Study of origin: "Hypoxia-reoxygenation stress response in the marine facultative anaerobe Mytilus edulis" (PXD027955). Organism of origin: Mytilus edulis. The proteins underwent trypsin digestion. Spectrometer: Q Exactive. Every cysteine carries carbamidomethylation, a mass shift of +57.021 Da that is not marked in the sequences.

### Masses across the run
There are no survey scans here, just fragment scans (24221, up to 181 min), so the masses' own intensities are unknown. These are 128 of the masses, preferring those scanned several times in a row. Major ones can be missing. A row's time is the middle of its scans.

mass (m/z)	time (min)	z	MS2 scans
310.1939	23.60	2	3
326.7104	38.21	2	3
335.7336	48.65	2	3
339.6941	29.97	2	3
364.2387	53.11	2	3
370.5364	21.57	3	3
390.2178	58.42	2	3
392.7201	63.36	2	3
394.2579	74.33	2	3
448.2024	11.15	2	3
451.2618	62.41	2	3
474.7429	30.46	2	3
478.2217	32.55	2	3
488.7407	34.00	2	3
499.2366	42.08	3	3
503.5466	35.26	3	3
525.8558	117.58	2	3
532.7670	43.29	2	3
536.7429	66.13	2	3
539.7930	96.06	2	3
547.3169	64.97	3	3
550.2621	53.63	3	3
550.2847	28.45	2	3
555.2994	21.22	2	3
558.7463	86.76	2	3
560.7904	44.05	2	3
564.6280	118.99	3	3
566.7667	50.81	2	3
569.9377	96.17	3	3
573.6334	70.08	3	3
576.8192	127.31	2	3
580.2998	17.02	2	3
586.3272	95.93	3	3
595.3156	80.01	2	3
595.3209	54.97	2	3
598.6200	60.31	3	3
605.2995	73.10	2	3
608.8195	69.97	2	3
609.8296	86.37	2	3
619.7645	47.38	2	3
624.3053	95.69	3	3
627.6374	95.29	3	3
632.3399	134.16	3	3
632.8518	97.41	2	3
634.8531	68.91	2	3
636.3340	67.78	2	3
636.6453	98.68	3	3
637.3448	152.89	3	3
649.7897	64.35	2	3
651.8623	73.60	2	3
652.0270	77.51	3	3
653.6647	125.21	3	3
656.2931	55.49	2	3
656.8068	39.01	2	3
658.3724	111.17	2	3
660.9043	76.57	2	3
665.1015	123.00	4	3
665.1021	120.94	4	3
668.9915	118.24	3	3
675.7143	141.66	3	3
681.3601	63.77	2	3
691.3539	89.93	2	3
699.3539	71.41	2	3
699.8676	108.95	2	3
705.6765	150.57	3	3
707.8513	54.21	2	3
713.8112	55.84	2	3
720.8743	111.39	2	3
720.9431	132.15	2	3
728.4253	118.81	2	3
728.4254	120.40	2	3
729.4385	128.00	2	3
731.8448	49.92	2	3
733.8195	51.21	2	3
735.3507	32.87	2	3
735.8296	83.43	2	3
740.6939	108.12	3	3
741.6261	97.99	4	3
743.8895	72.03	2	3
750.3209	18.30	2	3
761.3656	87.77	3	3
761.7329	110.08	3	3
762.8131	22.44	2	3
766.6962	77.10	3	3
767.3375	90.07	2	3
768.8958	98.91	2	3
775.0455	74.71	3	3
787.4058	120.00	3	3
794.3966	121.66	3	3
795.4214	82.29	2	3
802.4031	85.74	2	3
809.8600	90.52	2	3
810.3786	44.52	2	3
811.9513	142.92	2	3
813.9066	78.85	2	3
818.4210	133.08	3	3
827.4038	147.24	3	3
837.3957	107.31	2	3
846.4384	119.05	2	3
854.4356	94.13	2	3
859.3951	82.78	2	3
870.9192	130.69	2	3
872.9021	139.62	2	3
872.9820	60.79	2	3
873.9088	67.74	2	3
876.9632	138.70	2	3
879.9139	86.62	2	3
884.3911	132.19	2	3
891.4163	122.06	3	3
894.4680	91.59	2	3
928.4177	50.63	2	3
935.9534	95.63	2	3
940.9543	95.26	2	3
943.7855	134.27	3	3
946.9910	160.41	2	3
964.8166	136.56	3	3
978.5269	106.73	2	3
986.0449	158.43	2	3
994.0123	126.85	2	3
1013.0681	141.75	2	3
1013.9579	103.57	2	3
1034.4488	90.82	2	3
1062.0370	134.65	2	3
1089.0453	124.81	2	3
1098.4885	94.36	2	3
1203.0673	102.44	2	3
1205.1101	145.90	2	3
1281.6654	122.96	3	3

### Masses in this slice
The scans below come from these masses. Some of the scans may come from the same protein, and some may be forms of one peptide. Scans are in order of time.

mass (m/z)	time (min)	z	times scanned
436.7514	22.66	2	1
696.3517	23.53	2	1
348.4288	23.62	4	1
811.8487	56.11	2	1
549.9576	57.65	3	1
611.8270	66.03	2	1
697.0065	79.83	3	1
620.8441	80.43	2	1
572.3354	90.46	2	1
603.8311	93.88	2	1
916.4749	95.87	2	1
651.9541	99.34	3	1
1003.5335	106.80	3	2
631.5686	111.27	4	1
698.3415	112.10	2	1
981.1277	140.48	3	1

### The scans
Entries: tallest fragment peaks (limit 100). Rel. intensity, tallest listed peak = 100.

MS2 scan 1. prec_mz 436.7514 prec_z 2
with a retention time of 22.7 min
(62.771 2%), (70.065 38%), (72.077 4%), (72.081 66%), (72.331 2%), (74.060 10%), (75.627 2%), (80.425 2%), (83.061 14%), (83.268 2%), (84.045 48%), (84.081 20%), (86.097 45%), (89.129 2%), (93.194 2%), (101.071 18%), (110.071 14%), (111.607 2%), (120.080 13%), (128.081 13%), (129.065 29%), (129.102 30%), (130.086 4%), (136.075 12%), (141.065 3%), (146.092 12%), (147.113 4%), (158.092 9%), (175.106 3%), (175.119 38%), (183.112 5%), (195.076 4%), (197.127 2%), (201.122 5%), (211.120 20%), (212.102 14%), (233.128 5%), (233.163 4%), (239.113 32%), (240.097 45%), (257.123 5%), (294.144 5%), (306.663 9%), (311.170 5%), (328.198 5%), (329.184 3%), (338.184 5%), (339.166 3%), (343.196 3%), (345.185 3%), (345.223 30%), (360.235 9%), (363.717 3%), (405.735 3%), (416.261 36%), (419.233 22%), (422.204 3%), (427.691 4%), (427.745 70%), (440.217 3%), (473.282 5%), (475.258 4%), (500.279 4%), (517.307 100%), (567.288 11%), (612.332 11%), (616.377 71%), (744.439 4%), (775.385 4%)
Best hit: QQVTAGIR
How sure: 99%
Source protein: Receptor protein-tyrosine kinase (MEDL_34461, A0A8S3SJU0)
Fragment assignments:
175.12	y1 +R
345.22	y3 +GI
416.26	y4 +A
517.31	y5 +T
616.38	y6 +V
744.44	y7 +Q
257.12	b2 +QQ
158.09	y1-NH3
500.28	y5-NH3
363.72	y7-H2O(2+)
239.11	b2-H2O
240.10	b2-NH3
338.18	b3-H2O
339.17	b3-NH3
440.22	b4-NH3
567.29	b6-H2O
101.07	a1
328.20	a3
427.75	parent-H2O(2+)
129.07	int. AG
183.11	int. VT-H2O
201.12	int. VT
311.17	int. QVT-H2O
329.18	int. QVT
343.20	int. TAGI
72.08	immonium V
74.06	immonium T
84.05	immonium Q-NH3
86.10	immonium L/I

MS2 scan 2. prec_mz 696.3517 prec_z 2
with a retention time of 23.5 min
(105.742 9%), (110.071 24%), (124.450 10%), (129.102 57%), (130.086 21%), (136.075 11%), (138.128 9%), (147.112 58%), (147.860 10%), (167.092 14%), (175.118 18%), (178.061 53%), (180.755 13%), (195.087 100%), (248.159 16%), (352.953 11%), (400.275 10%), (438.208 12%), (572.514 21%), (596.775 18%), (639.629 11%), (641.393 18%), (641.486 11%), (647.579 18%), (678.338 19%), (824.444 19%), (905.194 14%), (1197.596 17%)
Best hit: GHDKEVLNSYTK via the M+1 peak
How sure: 90%
Source protein: Small ribosomal subunit protein uS10m (MEDL_7535, A0A8S3Q755)
Fragment assignments:
147.11	y1 +K
248.16	y2 +T
824.44	y7
195.09	b2 +GH
438.21	b4 +DK
129.10	y1-H2O
130.09	y1-NH3
167.09	a2
110.07	immonium H
136.08	immonium Y

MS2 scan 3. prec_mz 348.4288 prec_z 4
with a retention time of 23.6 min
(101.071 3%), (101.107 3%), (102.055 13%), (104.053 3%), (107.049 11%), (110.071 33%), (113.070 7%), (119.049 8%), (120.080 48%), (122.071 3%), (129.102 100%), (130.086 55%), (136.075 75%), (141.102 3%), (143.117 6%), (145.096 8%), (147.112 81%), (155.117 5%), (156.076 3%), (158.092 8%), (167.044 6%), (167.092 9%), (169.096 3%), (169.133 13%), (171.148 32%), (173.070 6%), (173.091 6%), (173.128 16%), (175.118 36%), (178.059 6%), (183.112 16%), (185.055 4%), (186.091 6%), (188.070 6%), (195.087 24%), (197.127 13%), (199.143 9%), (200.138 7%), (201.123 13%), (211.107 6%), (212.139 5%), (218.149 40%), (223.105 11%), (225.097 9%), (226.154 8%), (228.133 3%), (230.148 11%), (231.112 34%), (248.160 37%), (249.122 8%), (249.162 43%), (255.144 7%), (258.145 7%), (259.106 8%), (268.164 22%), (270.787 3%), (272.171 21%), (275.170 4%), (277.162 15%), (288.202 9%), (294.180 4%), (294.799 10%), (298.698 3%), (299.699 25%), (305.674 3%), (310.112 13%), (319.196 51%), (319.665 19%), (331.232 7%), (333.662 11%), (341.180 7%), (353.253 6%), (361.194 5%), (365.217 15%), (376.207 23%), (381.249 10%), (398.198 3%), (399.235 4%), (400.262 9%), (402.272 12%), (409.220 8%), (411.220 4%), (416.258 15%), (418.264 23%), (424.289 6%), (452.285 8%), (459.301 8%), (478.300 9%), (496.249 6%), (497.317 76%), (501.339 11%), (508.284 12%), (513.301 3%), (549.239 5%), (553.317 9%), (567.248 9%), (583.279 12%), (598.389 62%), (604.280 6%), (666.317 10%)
Best hit: GHDKEVLNSYTK
How sure: 99%
Source protein: Small ribosomal subunit protein uS10m (MEDL_7535, A0A8S3Q755)
Fragment assignments:
147.11	y1 +K
248.16	y2 +T
411.22	y3 +Y
361.19	y9(3+)
195.09	b2 +GH
310.11	b3 +D
567.25	b5 +KE
666.32	b6 +V
333.66	b6(2+)
129.10	y1-H2O
130.09	y1-NH3
230.15	y2-H2O
549.24	b5-H2O
167.09	a2
101.11	immonium K
102.06	immonium E
110.07	immonium H
136.08	immonium Y

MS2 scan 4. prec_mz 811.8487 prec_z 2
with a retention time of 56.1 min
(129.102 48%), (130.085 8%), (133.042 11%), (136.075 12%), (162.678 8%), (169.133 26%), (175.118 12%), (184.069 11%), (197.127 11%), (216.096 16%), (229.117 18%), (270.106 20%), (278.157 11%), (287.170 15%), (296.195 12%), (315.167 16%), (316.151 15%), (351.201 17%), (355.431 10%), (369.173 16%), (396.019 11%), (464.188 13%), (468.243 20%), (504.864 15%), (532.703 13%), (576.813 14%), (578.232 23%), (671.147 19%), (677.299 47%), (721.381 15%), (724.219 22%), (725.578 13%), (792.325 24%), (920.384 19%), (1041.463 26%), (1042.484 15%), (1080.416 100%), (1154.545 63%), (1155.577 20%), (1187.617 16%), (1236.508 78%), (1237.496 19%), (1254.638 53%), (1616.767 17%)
Best hit: LDSAGVCQDVNECR
How sure: 99%
Source protein: TNFR-Cys domain-containing protein (MEDL_63513, A0A8S3VE38)
Fragment assignments:
175.12	y1 +R
464.19	y3 +EC
578.23	y4 +N
677.30	y5 +V
792.33	y6 +D
920.38	y7 +Q
1080.42	y8 +C
1236.51	y10 +GV
229.12	b2 +LD
316.15	b3 +S
369.17	b4-H2O
216.10	int. SAG
315.17	int. SAGV
133.04	immonium C(cam)
Likely co-fragmented peptide: GDPVVITEDEEYKK/2 at m/z 811.40, with b3 270.11, b5 468.24, y8 1041.46, y9 1154.55

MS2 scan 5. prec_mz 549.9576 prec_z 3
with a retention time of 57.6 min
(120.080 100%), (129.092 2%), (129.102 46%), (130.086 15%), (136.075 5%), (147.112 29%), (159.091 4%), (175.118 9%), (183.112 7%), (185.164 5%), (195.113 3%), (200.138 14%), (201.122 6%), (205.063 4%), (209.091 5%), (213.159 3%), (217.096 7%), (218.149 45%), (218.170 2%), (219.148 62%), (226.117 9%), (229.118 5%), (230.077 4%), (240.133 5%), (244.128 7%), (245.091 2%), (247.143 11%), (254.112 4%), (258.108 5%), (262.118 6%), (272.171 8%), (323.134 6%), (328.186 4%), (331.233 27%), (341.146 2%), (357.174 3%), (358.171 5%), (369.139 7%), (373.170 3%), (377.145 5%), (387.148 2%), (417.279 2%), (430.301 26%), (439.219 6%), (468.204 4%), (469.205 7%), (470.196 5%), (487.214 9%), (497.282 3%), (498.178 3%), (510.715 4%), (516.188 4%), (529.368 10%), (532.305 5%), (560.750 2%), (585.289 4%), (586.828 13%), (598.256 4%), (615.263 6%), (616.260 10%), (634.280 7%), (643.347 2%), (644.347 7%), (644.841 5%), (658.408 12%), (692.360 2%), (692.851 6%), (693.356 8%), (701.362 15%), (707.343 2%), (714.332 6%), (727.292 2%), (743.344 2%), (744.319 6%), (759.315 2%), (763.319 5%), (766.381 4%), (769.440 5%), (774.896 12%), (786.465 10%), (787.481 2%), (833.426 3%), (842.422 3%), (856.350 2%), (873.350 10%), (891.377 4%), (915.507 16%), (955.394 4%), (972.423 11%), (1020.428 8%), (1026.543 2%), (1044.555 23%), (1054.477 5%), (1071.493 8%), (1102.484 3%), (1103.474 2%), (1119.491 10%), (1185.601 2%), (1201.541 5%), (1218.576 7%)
Best hit: VFNDKEEQEVVIAK
How sure: 99%
Source protein: TXNDC5 (MEDL_59222, A0A8S3UY61)
Fragment assignments:
147.11	y1 +K
218.15	y2 +A
331.23	y3 +I
430.30	y4 +V
529.37	y5 +V
658.41	y6 +E
786.47	y7 +Q
915.51	y8 +E
1044.56	y9 +E
586.83	y10(2+) +K
644.35	y11(2+) +D
701.36	y12(2+) +N
774.90	y13(2+) +F
247.14	b2 +VF
1119.49	b9
129.10	y1-H2O
130.09	y1-NH3
200.14	y2-H2O
201.12	y2-NH3
769.44	y7-NH3
1026.54	y9-H2O
692.36	y12-H2O(2+)
692.85	y12-NH3(2+)
766.38	y13-NH3(2+)
358.17	b6-H2O(2+)
487.21	b8-NH3(2+)
1201.54	b10-NH3
707.34	b12-NH3(2+)
219.15	a2
185.16	int. VI-CO
213.16	int. VI
229.12	int. EV
230.08	int. ND
244.13	int. DK
258.11	int. EQ
262.12	int. FN
328.19	int. EVV
357.17	int. QEV
369.14	int. EEQ-H2O
373.17	int. DKE
377.15	int. FND
387.15	int. EEQ
516.19	int. EEQE
120.08	immonium F
693.36	y12-NH3(2+)+i

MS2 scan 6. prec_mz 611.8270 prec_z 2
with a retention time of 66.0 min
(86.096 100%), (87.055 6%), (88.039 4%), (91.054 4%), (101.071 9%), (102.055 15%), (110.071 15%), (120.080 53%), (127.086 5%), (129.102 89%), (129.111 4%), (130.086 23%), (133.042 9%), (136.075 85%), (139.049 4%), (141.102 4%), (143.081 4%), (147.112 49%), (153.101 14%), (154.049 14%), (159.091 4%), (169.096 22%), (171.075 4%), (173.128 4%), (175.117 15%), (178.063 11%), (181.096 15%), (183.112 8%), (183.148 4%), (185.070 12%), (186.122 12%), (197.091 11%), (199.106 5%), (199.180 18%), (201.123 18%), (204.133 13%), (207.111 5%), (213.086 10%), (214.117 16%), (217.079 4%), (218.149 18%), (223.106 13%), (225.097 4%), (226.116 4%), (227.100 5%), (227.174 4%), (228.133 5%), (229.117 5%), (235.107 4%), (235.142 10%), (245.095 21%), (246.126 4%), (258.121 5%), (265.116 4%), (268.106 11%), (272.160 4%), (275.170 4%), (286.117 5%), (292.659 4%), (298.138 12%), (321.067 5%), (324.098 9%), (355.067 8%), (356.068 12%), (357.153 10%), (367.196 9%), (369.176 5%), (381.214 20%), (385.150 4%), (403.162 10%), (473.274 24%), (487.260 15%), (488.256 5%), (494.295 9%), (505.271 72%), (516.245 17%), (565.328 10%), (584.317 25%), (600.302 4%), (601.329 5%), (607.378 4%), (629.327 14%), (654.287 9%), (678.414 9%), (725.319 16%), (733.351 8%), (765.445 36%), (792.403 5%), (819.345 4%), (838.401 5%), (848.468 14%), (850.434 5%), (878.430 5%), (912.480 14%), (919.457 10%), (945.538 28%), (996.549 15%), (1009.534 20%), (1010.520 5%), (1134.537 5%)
Best hit: VNPM(+15.99)SALLYAK
How sure: 99%
Source protein: ST13 (MEDL_22120, A0A8S3RF16)
Fragment assignments:
147.11	y1 +K
218.15	y2 +A
381.21	y3 +Y
494.30	y4 +L
607.38	y5 +L
678.41	y6 +A
765.45	y7 +S
912.48	y8 +M(+15.99)
1009.53	y9 +P
505.27	y9(2+)
214.12	b2 +VN
129.10	y1-H2O
130.09	y1-NH3
201.12	y2-NH3
945.54	y9-CH4SO
473.27	y9-CH4SO(2+)
197.09	b2-NH3
186.12	a2
272.16	int. SAL
403.16	int. PM(+15.99)SA
516.25	int. PM(+15.99)SAL
629.33	int. PM(+15.99)SALL
86.10	immonium L/I
87.06	immonium N
136.08	immonium Y

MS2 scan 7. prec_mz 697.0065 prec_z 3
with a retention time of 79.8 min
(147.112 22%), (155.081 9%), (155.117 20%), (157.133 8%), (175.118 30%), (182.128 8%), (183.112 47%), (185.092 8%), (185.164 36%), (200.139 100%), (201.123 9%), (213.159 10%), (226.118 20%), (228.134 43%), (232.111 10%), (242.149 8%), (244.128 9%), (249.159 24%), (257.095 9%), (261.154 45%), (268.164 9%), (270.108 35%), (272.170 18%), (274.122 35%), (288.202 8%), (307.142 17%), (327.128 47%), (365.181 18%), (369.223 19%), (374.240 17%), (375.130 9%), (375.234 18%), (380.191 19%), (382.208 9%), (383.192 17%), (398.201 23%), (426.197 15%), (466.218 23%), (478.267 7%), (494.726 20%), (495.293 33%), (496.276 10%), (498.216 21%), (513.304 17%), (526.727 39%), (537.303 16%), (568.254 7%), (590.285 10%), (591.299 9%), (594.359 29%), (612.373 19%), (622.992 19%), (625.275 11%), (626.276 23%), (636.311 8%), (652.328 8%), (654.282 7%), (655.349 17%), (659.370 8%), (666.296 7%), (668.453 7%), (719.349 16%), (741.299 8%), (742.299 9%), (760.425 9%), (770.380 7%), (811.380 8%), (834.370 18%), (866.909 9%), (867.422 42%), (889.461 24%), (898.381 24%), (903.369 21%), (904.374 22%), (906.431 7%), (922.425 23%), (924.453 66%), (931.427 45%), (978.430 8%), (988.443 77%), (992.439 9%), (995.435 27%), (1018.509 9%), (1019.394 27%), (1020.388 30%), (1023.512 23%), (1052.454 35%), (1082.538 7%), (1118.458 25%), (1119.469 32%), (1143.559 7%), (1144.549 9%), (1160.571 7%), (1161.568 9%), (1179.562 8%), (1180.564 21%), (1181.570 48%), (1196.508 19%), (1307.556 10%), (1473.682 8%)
Best hit: QVATLVPGDGVGPDM(+15.99)M(+15.99)NSLR
How sure: 99%
Source protein: Isocitrate dehydrogenase [NAD] subunit, mitochondrial (MEDL_6289, A0A8S3Q4Y3)
Fragment assignments:
175.12	y1 +R
288.20	y2 +L
375.23	y3 +S
636.31	y5 +M(+15.99)N
898.38	y7 +DM(+15.99)
995.44	y8 +P
498.22	y8(2+)
1052.45	y9 +G
526.73	y9(2+)
228.13	b2 +QV
513.30	b5 +ATL
612.37	b6 +V
719.35	y6-CH4SO
834.37	y7-CH4SO
931.43	y8-CH4SO
466.22	y8-CH4SO(2+)
988.44	y9-CH4SO
494.73	y9-CH4SO(2+)
922.43	y18-H2O(2+)
382.21	b4-H2O
383.19	b4-NH3
495.29	b5-H2O
496.28	b5-NH3
594.36	b6-H2O
200.14	a2
270.11	int. PGD
327.13	int. PGDG
426.20	int. PGDGV

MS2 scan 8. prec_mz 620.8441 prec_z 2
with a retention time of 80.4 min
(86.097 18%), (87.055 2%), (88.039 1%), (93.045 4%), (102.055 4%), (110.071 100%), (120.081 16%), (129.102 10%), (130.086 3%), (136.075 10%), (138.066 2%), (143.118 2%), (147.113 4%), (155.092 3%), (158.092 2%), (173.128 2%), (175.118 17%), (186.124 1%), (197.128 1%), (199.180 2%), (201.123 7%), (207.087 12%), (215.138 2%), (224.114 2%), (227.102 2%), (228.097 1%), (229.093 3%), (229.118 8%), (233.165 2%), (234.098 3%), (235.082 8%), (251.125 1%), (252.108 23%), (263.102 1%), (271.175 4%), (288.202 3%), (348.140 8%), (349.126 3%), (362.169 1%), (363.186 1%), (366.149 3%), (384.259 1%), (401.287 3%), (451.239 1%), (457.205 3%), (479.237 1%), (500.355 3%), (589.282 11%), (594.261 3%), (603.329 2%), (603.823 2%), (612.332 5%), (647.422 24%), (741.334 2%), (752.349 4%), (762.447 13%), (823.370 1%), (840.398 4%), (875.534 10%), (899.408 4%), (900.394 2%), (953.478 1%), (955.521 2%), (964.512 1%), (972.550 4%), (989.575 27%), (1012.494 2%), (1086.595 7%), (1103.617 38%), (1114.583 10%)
Best hit: HNNLDFVIIR
How sure: 99%
Source protein: Isocitrate dehydrogenase [NAD] subunit, mitochondrial (MEDL_6289, A0A8S3Q4Y3)
Fragment assignments:
175.12	y1 +R
288.20	y2 +I
401.29	y3 +I
500.36	y4 +V
647.42	y5 +F
762.45	y6 +D
875.53	y7 +L
989.58	y8 +N
1103.62	y9 +N
252.11	b2 +HN
366.15	b3 +N
479.24	b4 +L
594.26	b5 +D
741.33	b6 +F
840.40	b7 +V
953.48	b8 +I
158.09	y1-NH3
271.18	y2-NH3
384.26	y3-NH3
972.55	y8-NH3
1086.60	y9-NH3
234.10	b2-H2O
235.08	b2-NH3
348.14	b3-H2O
349.13	b3-NH3
823.37	b7-NH3
224.11	a2
451.24	a4
612.33	parent-NH3(2+)
201.12	int. LD-CO
229.09	int. NN
229.12	int. LD
263.10	int. DF
362.17	int. DFV
457.21	int. NNLD
86.10	immonium L/I
87.06	immonium N
88.04	immonium D
110.07	immonium H
120.08	immonium F

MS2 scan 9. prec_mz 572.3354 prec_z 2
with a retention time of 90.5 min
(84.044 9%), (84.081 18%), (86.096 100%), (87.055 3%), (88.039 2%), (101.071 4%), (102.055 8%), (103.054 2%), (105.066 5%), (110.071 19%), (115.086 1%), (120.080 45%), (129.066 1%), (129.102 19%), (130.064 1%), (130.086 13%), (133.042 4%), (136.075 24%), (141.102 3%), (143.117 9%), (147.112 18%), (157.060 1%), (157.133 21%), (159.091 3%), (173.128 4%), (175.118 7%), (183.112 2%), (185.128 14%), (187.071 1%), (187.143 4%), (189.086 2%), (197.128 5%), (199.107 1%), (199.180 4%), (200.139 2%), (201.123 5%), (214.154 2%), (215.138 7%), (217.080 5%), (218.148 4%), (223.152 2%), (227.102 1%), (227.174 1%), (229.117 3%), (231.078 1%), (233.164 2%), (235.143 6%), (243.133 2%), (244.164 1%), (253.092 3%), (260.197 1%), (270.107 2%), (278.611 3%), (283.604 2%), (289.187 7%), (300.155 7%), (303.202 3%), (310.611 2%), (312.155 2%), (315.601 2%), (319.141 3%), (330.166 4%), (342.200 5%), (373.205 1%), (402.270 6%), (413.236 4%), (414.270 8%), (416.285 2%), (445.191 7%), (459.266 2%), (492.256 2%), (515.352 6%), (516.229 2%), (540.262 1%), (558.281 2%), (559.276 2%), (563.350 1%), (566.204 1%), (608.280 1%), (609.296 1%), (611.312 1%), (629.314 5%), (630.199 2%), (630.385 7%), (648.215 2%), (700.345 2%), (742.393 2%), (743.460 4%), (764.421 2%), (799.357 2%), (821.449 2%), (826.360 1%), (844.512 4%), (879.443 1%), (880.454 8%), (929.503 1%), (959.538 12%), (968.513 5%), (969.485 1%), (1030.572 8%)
Best hit: LADTLDIIAAK
How sure: 99%
Source protein: Ggt (MEDL_59381, A0A8S3UTV0)
Fragment assignments:
147.11	y1 +K
218.15	y2 +A
289.19	y3 +A
402.27	y4 +I
515.35	y5 +I
630.39	y6 +D
743.46	y7 +L
844.51	y8 +T
959.54	y9 +D
1030.57	y10 +A
185.13	b2 +LA
300.16	b3 +D
629.31	b6 +TLD
742.39	b7 +I
129.10	y1-H2O
130.09	y1-NH3
200.14	y2-H2O
201.12	y2-NH3
157.13	a2
187.07	int. AD
187.14	int. TL-CO
189.09	int. DT-CO
197.13	int. TL-H2O
199.18	int. II-CO
215.14	int. TL
217.08	int. DT
227.17	int. II
229.12	int. LD
312.16	int. DTL-H2O
330.17	int. DTL
342.20	int. LDI
413.24	int. DIIA
445.19	int. DTLD
84.08	immonium K-NH3
86.10	immonium L/I
88.04	immonium D
Likely co-fragmented peptide: DHM(+15.99)M(+15.99)TVFGNSFLGVK/3 at m/z 572.27, with b2 253.09, y3 303.20, y4 416.29, y5 563.35, y8 821.45, y9 968.51

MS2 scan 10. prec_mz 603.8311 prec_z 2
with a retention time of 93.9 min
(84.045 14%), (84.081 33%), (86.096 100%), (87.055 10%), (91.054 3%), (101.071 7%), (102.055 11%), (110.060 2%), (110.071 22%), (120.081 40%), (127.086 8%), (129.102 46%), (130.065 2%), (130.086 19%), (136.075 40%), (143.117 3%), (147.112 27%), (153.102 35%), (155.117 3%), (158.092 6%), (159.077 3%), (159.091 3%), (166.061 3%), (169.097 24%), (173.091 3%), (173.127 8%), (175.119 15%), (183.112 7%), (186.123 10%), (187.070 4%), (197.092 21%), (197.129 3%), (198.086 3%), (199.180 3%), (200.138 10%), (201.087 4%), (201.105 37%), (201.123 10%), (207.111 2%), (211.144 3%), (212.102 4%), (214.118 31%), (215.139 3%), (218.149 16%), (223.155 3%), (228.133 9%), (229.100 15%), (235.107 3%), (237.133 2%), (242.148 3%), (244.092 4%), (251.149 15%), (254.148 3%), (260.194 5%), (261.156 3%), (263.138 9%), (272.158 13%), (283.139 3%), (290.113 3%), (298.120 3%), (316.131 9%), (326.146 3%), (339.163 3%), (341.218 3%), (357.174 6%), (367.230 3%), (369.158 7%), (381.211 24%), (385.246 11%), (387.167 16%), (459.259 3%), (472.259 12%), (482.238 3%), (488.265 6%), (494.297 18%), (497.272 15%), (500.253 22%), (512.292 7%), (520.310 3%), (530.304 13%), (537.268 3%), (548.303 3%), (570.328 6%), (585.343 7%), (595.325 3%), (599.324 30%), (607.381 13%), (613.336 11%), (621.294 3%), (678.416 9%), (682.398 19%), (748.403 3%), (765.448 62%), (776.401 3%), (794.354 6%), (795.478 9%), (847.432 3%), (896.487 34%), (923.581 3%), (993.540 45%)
Against scan 6, the neutral mass is about 15.99 Da lighter. Shared peaks include that scan's b2, y1, y2, y3, y4, y5, y6 and y7. Shifted by that mass, divided by the ion's charge: scan 6's y8 to 896.49, y9 to 993.54, y9(2+) to 497.27.
Best hit: VNPMSALLYAK
How sure: 99%
Source protein: ST13 (MEDL_22120, A0A8S3RF16)
Fragment assignments:
147.11	y1 +K
218.15	y2 +A
381.21	y3 +Y
494.30	y4 +L
607.38	y5 +L
678.42	y6 +A
765.45	y7 +S
896.49	y8 +M
993.54	y9 +P
497.27	y9(2+)
214.12	b2 +VN
129.10	y1-H2O
130.09	y1-NH3
200.14	y2-H2O
201.12	y2-NH3
488.27	y9-H2O(2+)
197.09	b2-NH3
186.12	a2
159.08	int. SA
201.11	int. PM-CO
207.11	int. YA-CO
212.10	int. NP
229.10	int. PM
235.11	int. YA
254.15	int. SAL-H2O
272.16	int. SAL
298.12	int. PMS-H2O
316.13	int. PMS
385.25	int. SALL
387.17	int. PMSA
500.25	int. PMSAL
613.34	int. PMSALL
84.08	immonium K-NH3
86.10	immonium L/I
87.06	immonium N
136.08	immonium Y

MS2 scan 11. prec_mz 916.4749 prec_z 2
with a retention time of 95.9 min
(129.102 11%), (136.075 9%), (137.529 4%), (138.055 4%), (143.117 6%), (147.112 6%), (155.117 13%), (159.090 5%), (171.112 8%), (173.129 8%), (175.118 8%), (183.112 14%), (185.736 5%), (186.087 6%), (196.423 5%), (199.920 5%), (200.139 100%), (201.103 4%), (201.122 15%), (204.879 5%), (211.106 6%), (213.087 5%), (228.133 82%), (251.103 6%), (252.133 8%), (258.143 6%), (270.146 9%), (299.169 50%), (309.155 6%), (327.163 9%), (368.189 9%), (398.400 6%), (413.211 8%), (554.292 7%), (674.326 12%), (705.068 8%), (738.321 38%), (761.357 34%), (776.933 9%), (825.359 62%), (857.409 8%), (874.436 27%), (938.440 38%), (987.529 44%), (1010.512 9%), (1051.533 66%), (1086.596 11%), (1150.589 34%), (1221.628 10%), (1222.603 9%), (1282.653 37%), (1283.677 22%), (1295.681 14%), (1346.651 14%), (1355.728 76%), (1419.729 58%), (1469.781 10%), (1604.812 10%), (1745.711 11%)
Best hit: NIANPTAVLLSGCNM(+15.99)LK
How sure: 99%
Source protein: Isocitrate dehydrogenase [NAD] subunit, mitochondrial (MEDL_6289, A0A8S3Q4Y3)
Fragment assignments:
147.11	y1 +K
738.32	y6
825.36	y7 +S
938.44	y8 +L
1051.53	y9 +L
1150.59	y10 +V
1221.63	y11 +A
1419.73	y13 +PT
1604.81	y15 +AN
228.13	b2 +NI
299.17	b3 +A
413.21	b4 +N
129.10	y1-H2O
674.33	y6-CH4SO
761.36	y7-CH4SO
874.44	y8-CH4SO
987.53	y9-CH4SO
1086.60	y10-CH4SO
1355.73	y13-CH4SO
1469.78	y14-CH4SO
211.11	b2-NH3
200.14	a2
143.12	int. AV-CO
171.11	int. AV
173.13	int. LS-CO
183.11	int. LS-H2O
186.09	int. AN
201.12	int. LS
252.13	int. PTA-H2O
258.14	int. LSG
270.15	int. PTA

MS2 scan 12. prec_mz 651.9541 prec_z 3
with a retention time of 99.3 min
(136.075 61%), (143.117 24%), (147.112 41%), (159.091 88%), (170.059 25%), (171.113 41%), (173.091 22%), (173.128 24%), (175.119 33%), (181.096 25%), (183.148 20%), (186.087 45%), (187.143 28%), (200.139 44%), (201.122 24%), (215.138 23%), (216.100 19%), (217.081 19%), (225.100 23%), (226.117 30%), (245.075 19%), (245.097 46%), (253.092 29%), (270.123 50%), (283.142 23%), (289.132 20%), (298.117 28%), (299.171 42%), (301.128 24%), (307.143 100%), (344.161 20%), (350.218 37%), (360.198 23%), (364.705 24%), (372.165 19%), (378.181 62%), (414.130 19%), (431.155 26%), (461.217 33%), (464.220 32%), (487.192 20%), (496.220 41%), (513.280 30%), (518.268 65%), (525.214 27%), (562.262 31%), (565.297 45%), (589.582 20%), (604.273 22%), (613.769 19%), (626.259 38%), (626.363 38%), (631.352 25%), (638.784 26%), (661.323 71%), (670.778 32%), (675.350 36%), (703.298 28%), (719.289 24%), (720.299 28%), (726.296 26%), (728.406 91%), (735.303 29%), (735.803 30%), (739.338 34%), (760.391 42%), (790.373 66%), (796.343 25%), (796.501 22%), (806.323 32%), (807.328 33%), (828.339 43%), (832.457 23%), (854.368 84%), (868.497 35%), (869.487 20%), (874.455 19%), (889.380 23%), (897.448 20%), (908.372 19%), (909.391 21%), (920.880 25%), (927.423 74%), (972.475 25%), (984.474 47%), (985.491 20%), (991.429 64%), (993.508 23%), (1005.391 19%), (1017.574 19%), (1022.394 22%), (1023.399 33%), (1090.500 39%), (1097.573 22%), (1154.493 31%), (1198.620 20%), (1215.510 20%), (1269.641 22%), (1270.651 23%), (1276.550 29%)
Best hit: LGQWEDAYHDLTM(+15.99)ACK
How sure: 99%
Source protein: ST13 (MEDL_22120, A0A8S3RF16)
Fragment assignments:
147.11	y1 +K
307.14	y2 +C
378.18	y3 +A
525.21	y4 +M(+15.99)
626.26	y5 +T
739.34	y6 +L
854.37	y7 +D
991.43	y8 +H
496.22	y8(2+)
1154.49	y9 +Y
670.78	y11(2+) +DA
735.30	y12(2+) +E
828.34	y13(2+) +W
920.88	y15(2+) +GQ
171.11	b2 +LG
299.17	b3 +Q
1215.51	b10
289.13	y2-H2O
461.22	y4-CH4SO
562.26	y5-CH4SO
675.35	y6-CH4SO
790.37	y7-CH4SO
464.22	y8-CH4SO(2+)
1090.50	y9-CH4SO
1276.55	y11-CH4SO
638.78	y11-CH4SO(2+)
726.30	y12-H2O(2+)
796.34	y13-CH4SO(2+)
143.12	a2
372.17	int. GQW
431.16	int. WED
487.19	int. DAYH
136.08	immonium Y
159.09	immonium W
735.80	y12(2+)+i

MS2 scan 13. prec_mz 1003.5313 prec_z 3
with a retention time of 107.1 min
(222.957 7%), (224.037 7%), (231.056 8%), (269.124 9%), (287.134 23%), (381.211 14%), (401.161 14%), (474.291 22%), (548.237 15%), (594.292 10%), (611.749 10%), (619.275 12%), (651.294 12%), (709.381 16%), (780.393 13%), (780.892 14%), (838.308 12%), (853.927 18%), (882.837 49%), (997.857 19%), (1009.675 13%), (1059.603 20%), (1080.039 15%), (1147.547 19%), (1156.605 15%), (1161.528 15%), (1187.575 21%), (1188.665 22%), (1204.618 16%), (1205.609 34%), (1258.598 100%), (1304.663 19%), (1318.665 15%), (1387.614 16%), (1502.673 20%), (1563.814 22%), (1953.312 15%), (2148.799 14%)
Best hit: no reliable match

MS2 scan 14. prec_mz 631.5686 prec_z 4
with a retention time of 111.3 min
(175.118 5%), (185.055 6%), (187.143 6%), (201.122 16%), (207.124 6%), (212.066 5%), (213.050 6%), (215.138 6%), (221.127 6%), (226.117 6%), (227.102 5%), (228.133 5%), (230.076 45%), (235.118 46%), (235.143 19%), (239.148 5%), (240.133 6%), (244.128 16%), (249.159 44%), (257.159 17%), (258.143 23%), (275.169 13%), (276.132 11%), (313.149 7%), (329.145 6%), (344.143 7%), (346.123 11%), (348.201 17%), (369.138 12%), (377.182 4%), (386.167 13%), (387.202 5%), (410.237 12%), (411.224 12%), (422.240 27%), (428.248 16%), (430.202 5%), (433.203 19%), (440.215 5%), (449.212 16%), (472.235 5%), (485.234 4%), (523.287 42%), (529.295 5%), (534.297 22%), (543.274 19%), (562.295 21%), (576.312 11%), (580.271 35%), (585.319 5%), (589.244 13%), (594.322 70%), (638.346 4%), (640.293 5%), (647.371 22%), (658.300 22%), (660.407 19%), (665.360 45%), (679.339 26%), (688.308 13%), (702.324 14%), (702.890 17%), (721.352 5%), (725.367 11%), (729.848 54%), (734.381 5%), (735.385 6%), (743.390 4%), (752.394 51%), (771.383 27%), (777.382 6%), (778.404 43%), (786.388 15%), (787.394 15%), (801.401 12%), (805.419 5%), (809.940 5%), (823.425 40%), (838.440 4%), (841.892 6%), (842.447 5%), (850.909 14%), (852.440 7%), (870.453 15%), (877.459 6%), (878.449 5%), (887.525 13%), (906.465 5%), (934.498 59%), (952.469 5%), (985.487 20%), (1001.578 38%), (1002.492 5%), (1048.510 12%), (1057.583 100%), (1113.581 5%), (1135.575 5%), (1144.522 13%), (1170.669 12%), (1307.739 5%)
Best hit: GEKLDDLVDKTEDLEASAATFQK
How sure: 99%
Source protein: Vesicle-associated membrane protein 7 (MEDL_2442, A0A8S3PT60)
Fragment assignments:
275.17	y2 +QK
422.24	y3 +F
523.29	y4 +T
594.32	y5 +A
665.36	y6 +A
752.39	y7 +S
823.43	y8 +A
952.47	y9 +E
1048.51	y19(2+)
428.25	b4
543.27	b5 +D
658.30	b6 +D
771.38	b7 +L
870.45	b8 +V
985.49	b9 +D
1113.58	b10 +K
729.85	b13(2+) +TED
786.39	b14(2+) +L
850.91	b15(2+) +E
257.16	y2-H2O
258.14	y2-NH3
576.31	y5-H2O
734.38	y7-H2O
805.42	y8-H2O
410.24	b4-H2O
411.22	b4-NH3
640.29	b6-H2O
852.44	b8-H2O
777.38	b14-H2O(2+)
743.39	a7
226.12	int. AAT-H2O
244.13	int. AAT
344.14	int. LDD
346.12	int. TED
377.18	int. TFQ
472.24	int. KLDD

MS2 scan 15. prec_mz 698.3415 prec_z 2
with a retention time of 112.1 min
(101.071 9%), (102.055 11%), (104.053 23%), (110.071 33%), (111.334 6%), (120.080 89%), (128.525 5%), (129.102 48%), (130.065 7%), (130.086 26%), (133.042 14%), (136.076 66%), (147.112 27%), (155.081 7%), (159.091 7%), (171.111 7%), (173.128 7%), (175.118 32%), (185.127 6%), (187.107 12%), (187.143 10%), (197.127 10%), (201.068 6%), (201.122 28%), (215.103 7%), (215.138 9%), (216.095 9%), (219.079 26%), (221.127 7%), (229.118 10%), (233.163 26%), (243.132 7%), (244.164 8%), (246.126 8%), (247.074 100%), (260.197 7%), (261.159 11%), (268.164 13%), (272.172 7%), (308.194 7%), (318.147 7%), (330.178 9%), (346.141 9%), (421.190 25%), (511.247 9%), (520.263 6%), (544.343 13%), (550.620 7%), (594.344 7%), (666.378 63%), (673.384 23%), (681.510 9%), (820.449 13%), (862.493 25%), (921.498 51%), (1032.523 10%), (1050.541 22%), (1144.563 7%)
Best hit: MDVETFEANVLK
How sure: 99%
Source protein: Methyltransferase FkbM domain-containing protein (MEDL_21065, A0A8S3RF50)
Fragment assignments:
147.11	y1 +K
260.20	y2 +L
544.34	y5 +ANV
673.38	y6 +E
820.45	y7 +F
921.50	y8 +T
1050.54	y9 +E
247.07	b2 +MD
346.14	b3 +V
129.10	y1-H2O
130.09	y1-NH3
1032.52	y9-H2O
219.08	a2
318.15	a3
187.11	int. DV-CO
201.12	int. VE-CO
215.10	int. DV
229.12	int. VE
102.06	immonium E
104.05	immonium M
120.08	immonium F

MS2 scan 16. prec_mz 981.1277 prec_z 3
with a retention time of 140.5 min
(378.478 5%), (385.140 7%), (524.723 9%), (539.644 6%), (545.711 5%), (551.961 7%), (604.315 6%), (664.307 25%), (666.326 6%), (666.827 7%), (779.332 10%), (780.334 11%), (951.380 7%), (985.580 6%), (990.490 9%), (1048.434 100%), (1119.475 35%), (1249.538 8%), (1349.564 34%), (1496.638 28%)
Best hit: AGFSQIKEELNNLFTEAPGDDYYYR via the M+1 peak
How sure: 75%
Alternative assignments: AGFSQIKEELN(+0.98)NLFTEAPGDDYYYR - 5%; AGFSQIKEELNN(+0.98)LFTEAPGDDYYYR - 5%
Either deamidation, or the instrument picked a heavier isotope.
Source protein: Receptor protein-tyrosine kinase (MEDL_34461, A0A8S3SJU0)
Fragment assignments under the best match:
664.31	y4
779.33	y5 +D
951.38	y7 +GD
1048.43	y8 +P
524.72	y8(2+)
1119.48	y9 +A
1349.56	y11 +TE
1496.64	y12 +F
604.32	b6
990.49	b9 +KEE
666.33	b12(2+) +LNN
666.83	b12(2+)+i
780.33	y5+i

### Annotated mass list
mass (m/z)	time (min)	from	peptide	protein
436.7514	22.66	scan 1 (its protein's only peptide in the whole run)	QQVTAGIR	Receptor protein-tyrosine kinase (A0A8S3SJU0) (rests on one peptide)
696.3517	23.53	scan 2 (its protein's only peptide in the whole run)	GHDKEVLNSYTK via the M+1 peak	Small ribosomal subunit protein uS10m (A0A8S3Q755) (rests on one peptide)
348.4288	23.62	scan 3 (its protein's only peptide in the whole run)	GHDKEVLNSYTK	Small ribosomal subunit protein uS10m (A0A8S3Q755) (rests on one peptide)
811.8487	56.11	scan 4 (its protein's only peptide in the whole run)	LDSAGVCQDVNECR	TNFR-Cys domain-containing protein (A0A8S3VE38) (rests on one peptide)
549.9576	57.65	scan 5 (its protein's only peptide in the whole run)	VFNDKEEQEVVIAK	TXNDC5 (A0A8S3UY61) (rests on one peptide)
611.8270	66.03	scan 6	VNPM(+15.99)SALLYAK	ST13 (A0A8S3RF16)
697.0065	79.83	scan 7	QVATLVPGDGVGPDM(+15.99)M(+15.99)NSLR	Isocitrate dehydrogenase [NAD] subunit, mitochondrial (A0A8S3Q4Y3)
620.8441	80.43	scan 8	HNNLDFVIIR	Isocitrate dehydrogenase [NAD] subunit, mitochondrial (A0A8S3Q4Y3)
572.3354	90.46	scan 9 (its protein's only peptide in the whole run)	LADTLDIIAAK	Ggt (A0A8S3UTV0) (rests on one peptide)
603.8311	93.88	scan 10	VNPMSALLYAK	ST13 (A0A8S3RF16)
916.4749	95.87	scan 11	NIANPTAVLLSGCNM(+15.99)LK	Isocitrate dehydrogenase [NAD] subunit, mitochondrial (A0A8S3Q4Y3)
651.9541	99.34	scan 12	LGQWEDAYHDLTM(+15.99)ACK	ST13 (A0A8S3RF16)
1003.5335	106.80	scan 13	unassigned	-
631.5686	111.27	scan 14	GEKLDDLVDKTEDLEASAATFQK	Vesicle-associated membrane protein 7 (A0A8S3PT60)
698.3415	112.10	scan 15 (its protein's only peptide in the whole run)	MDVETFEANVLK	Methyltransferase FkbM domain-containing protein (A0A8S3RF50) (rests on one peptide)
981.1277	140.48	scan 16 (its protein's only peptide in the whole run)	AGFSQIKEELNNLFTEAPGDDYYYR via the M+1 peak (uncertain)	Receptor protein-tyrosine kinase (A0A8S3SJU0) (rests on one peptide)

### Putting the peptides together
- Scans 1 and 16: 2 peptides of Receptor protein-tyrosine kinase (MEDL_34461, A0A8S3SJU0). These scans cover residues 899-906 and 1206-1230 of its 1234 residues.
- Scans 6, 10 and 12: 2 peptides of ST13 (MEDL_22120, A0A8S3RF16). These scans cover residues 144-154 and 196-211 of its 401 residues.
- Scans 7, 8 and 11: 3 peptides of Isocitrate dehydrogenase [NAD] subunit, mitochondrial (MEDL_6289, A0A8S3Q4Y3). These scans cover residues 51-70, 157-166 and 320-336 of its 385 residues.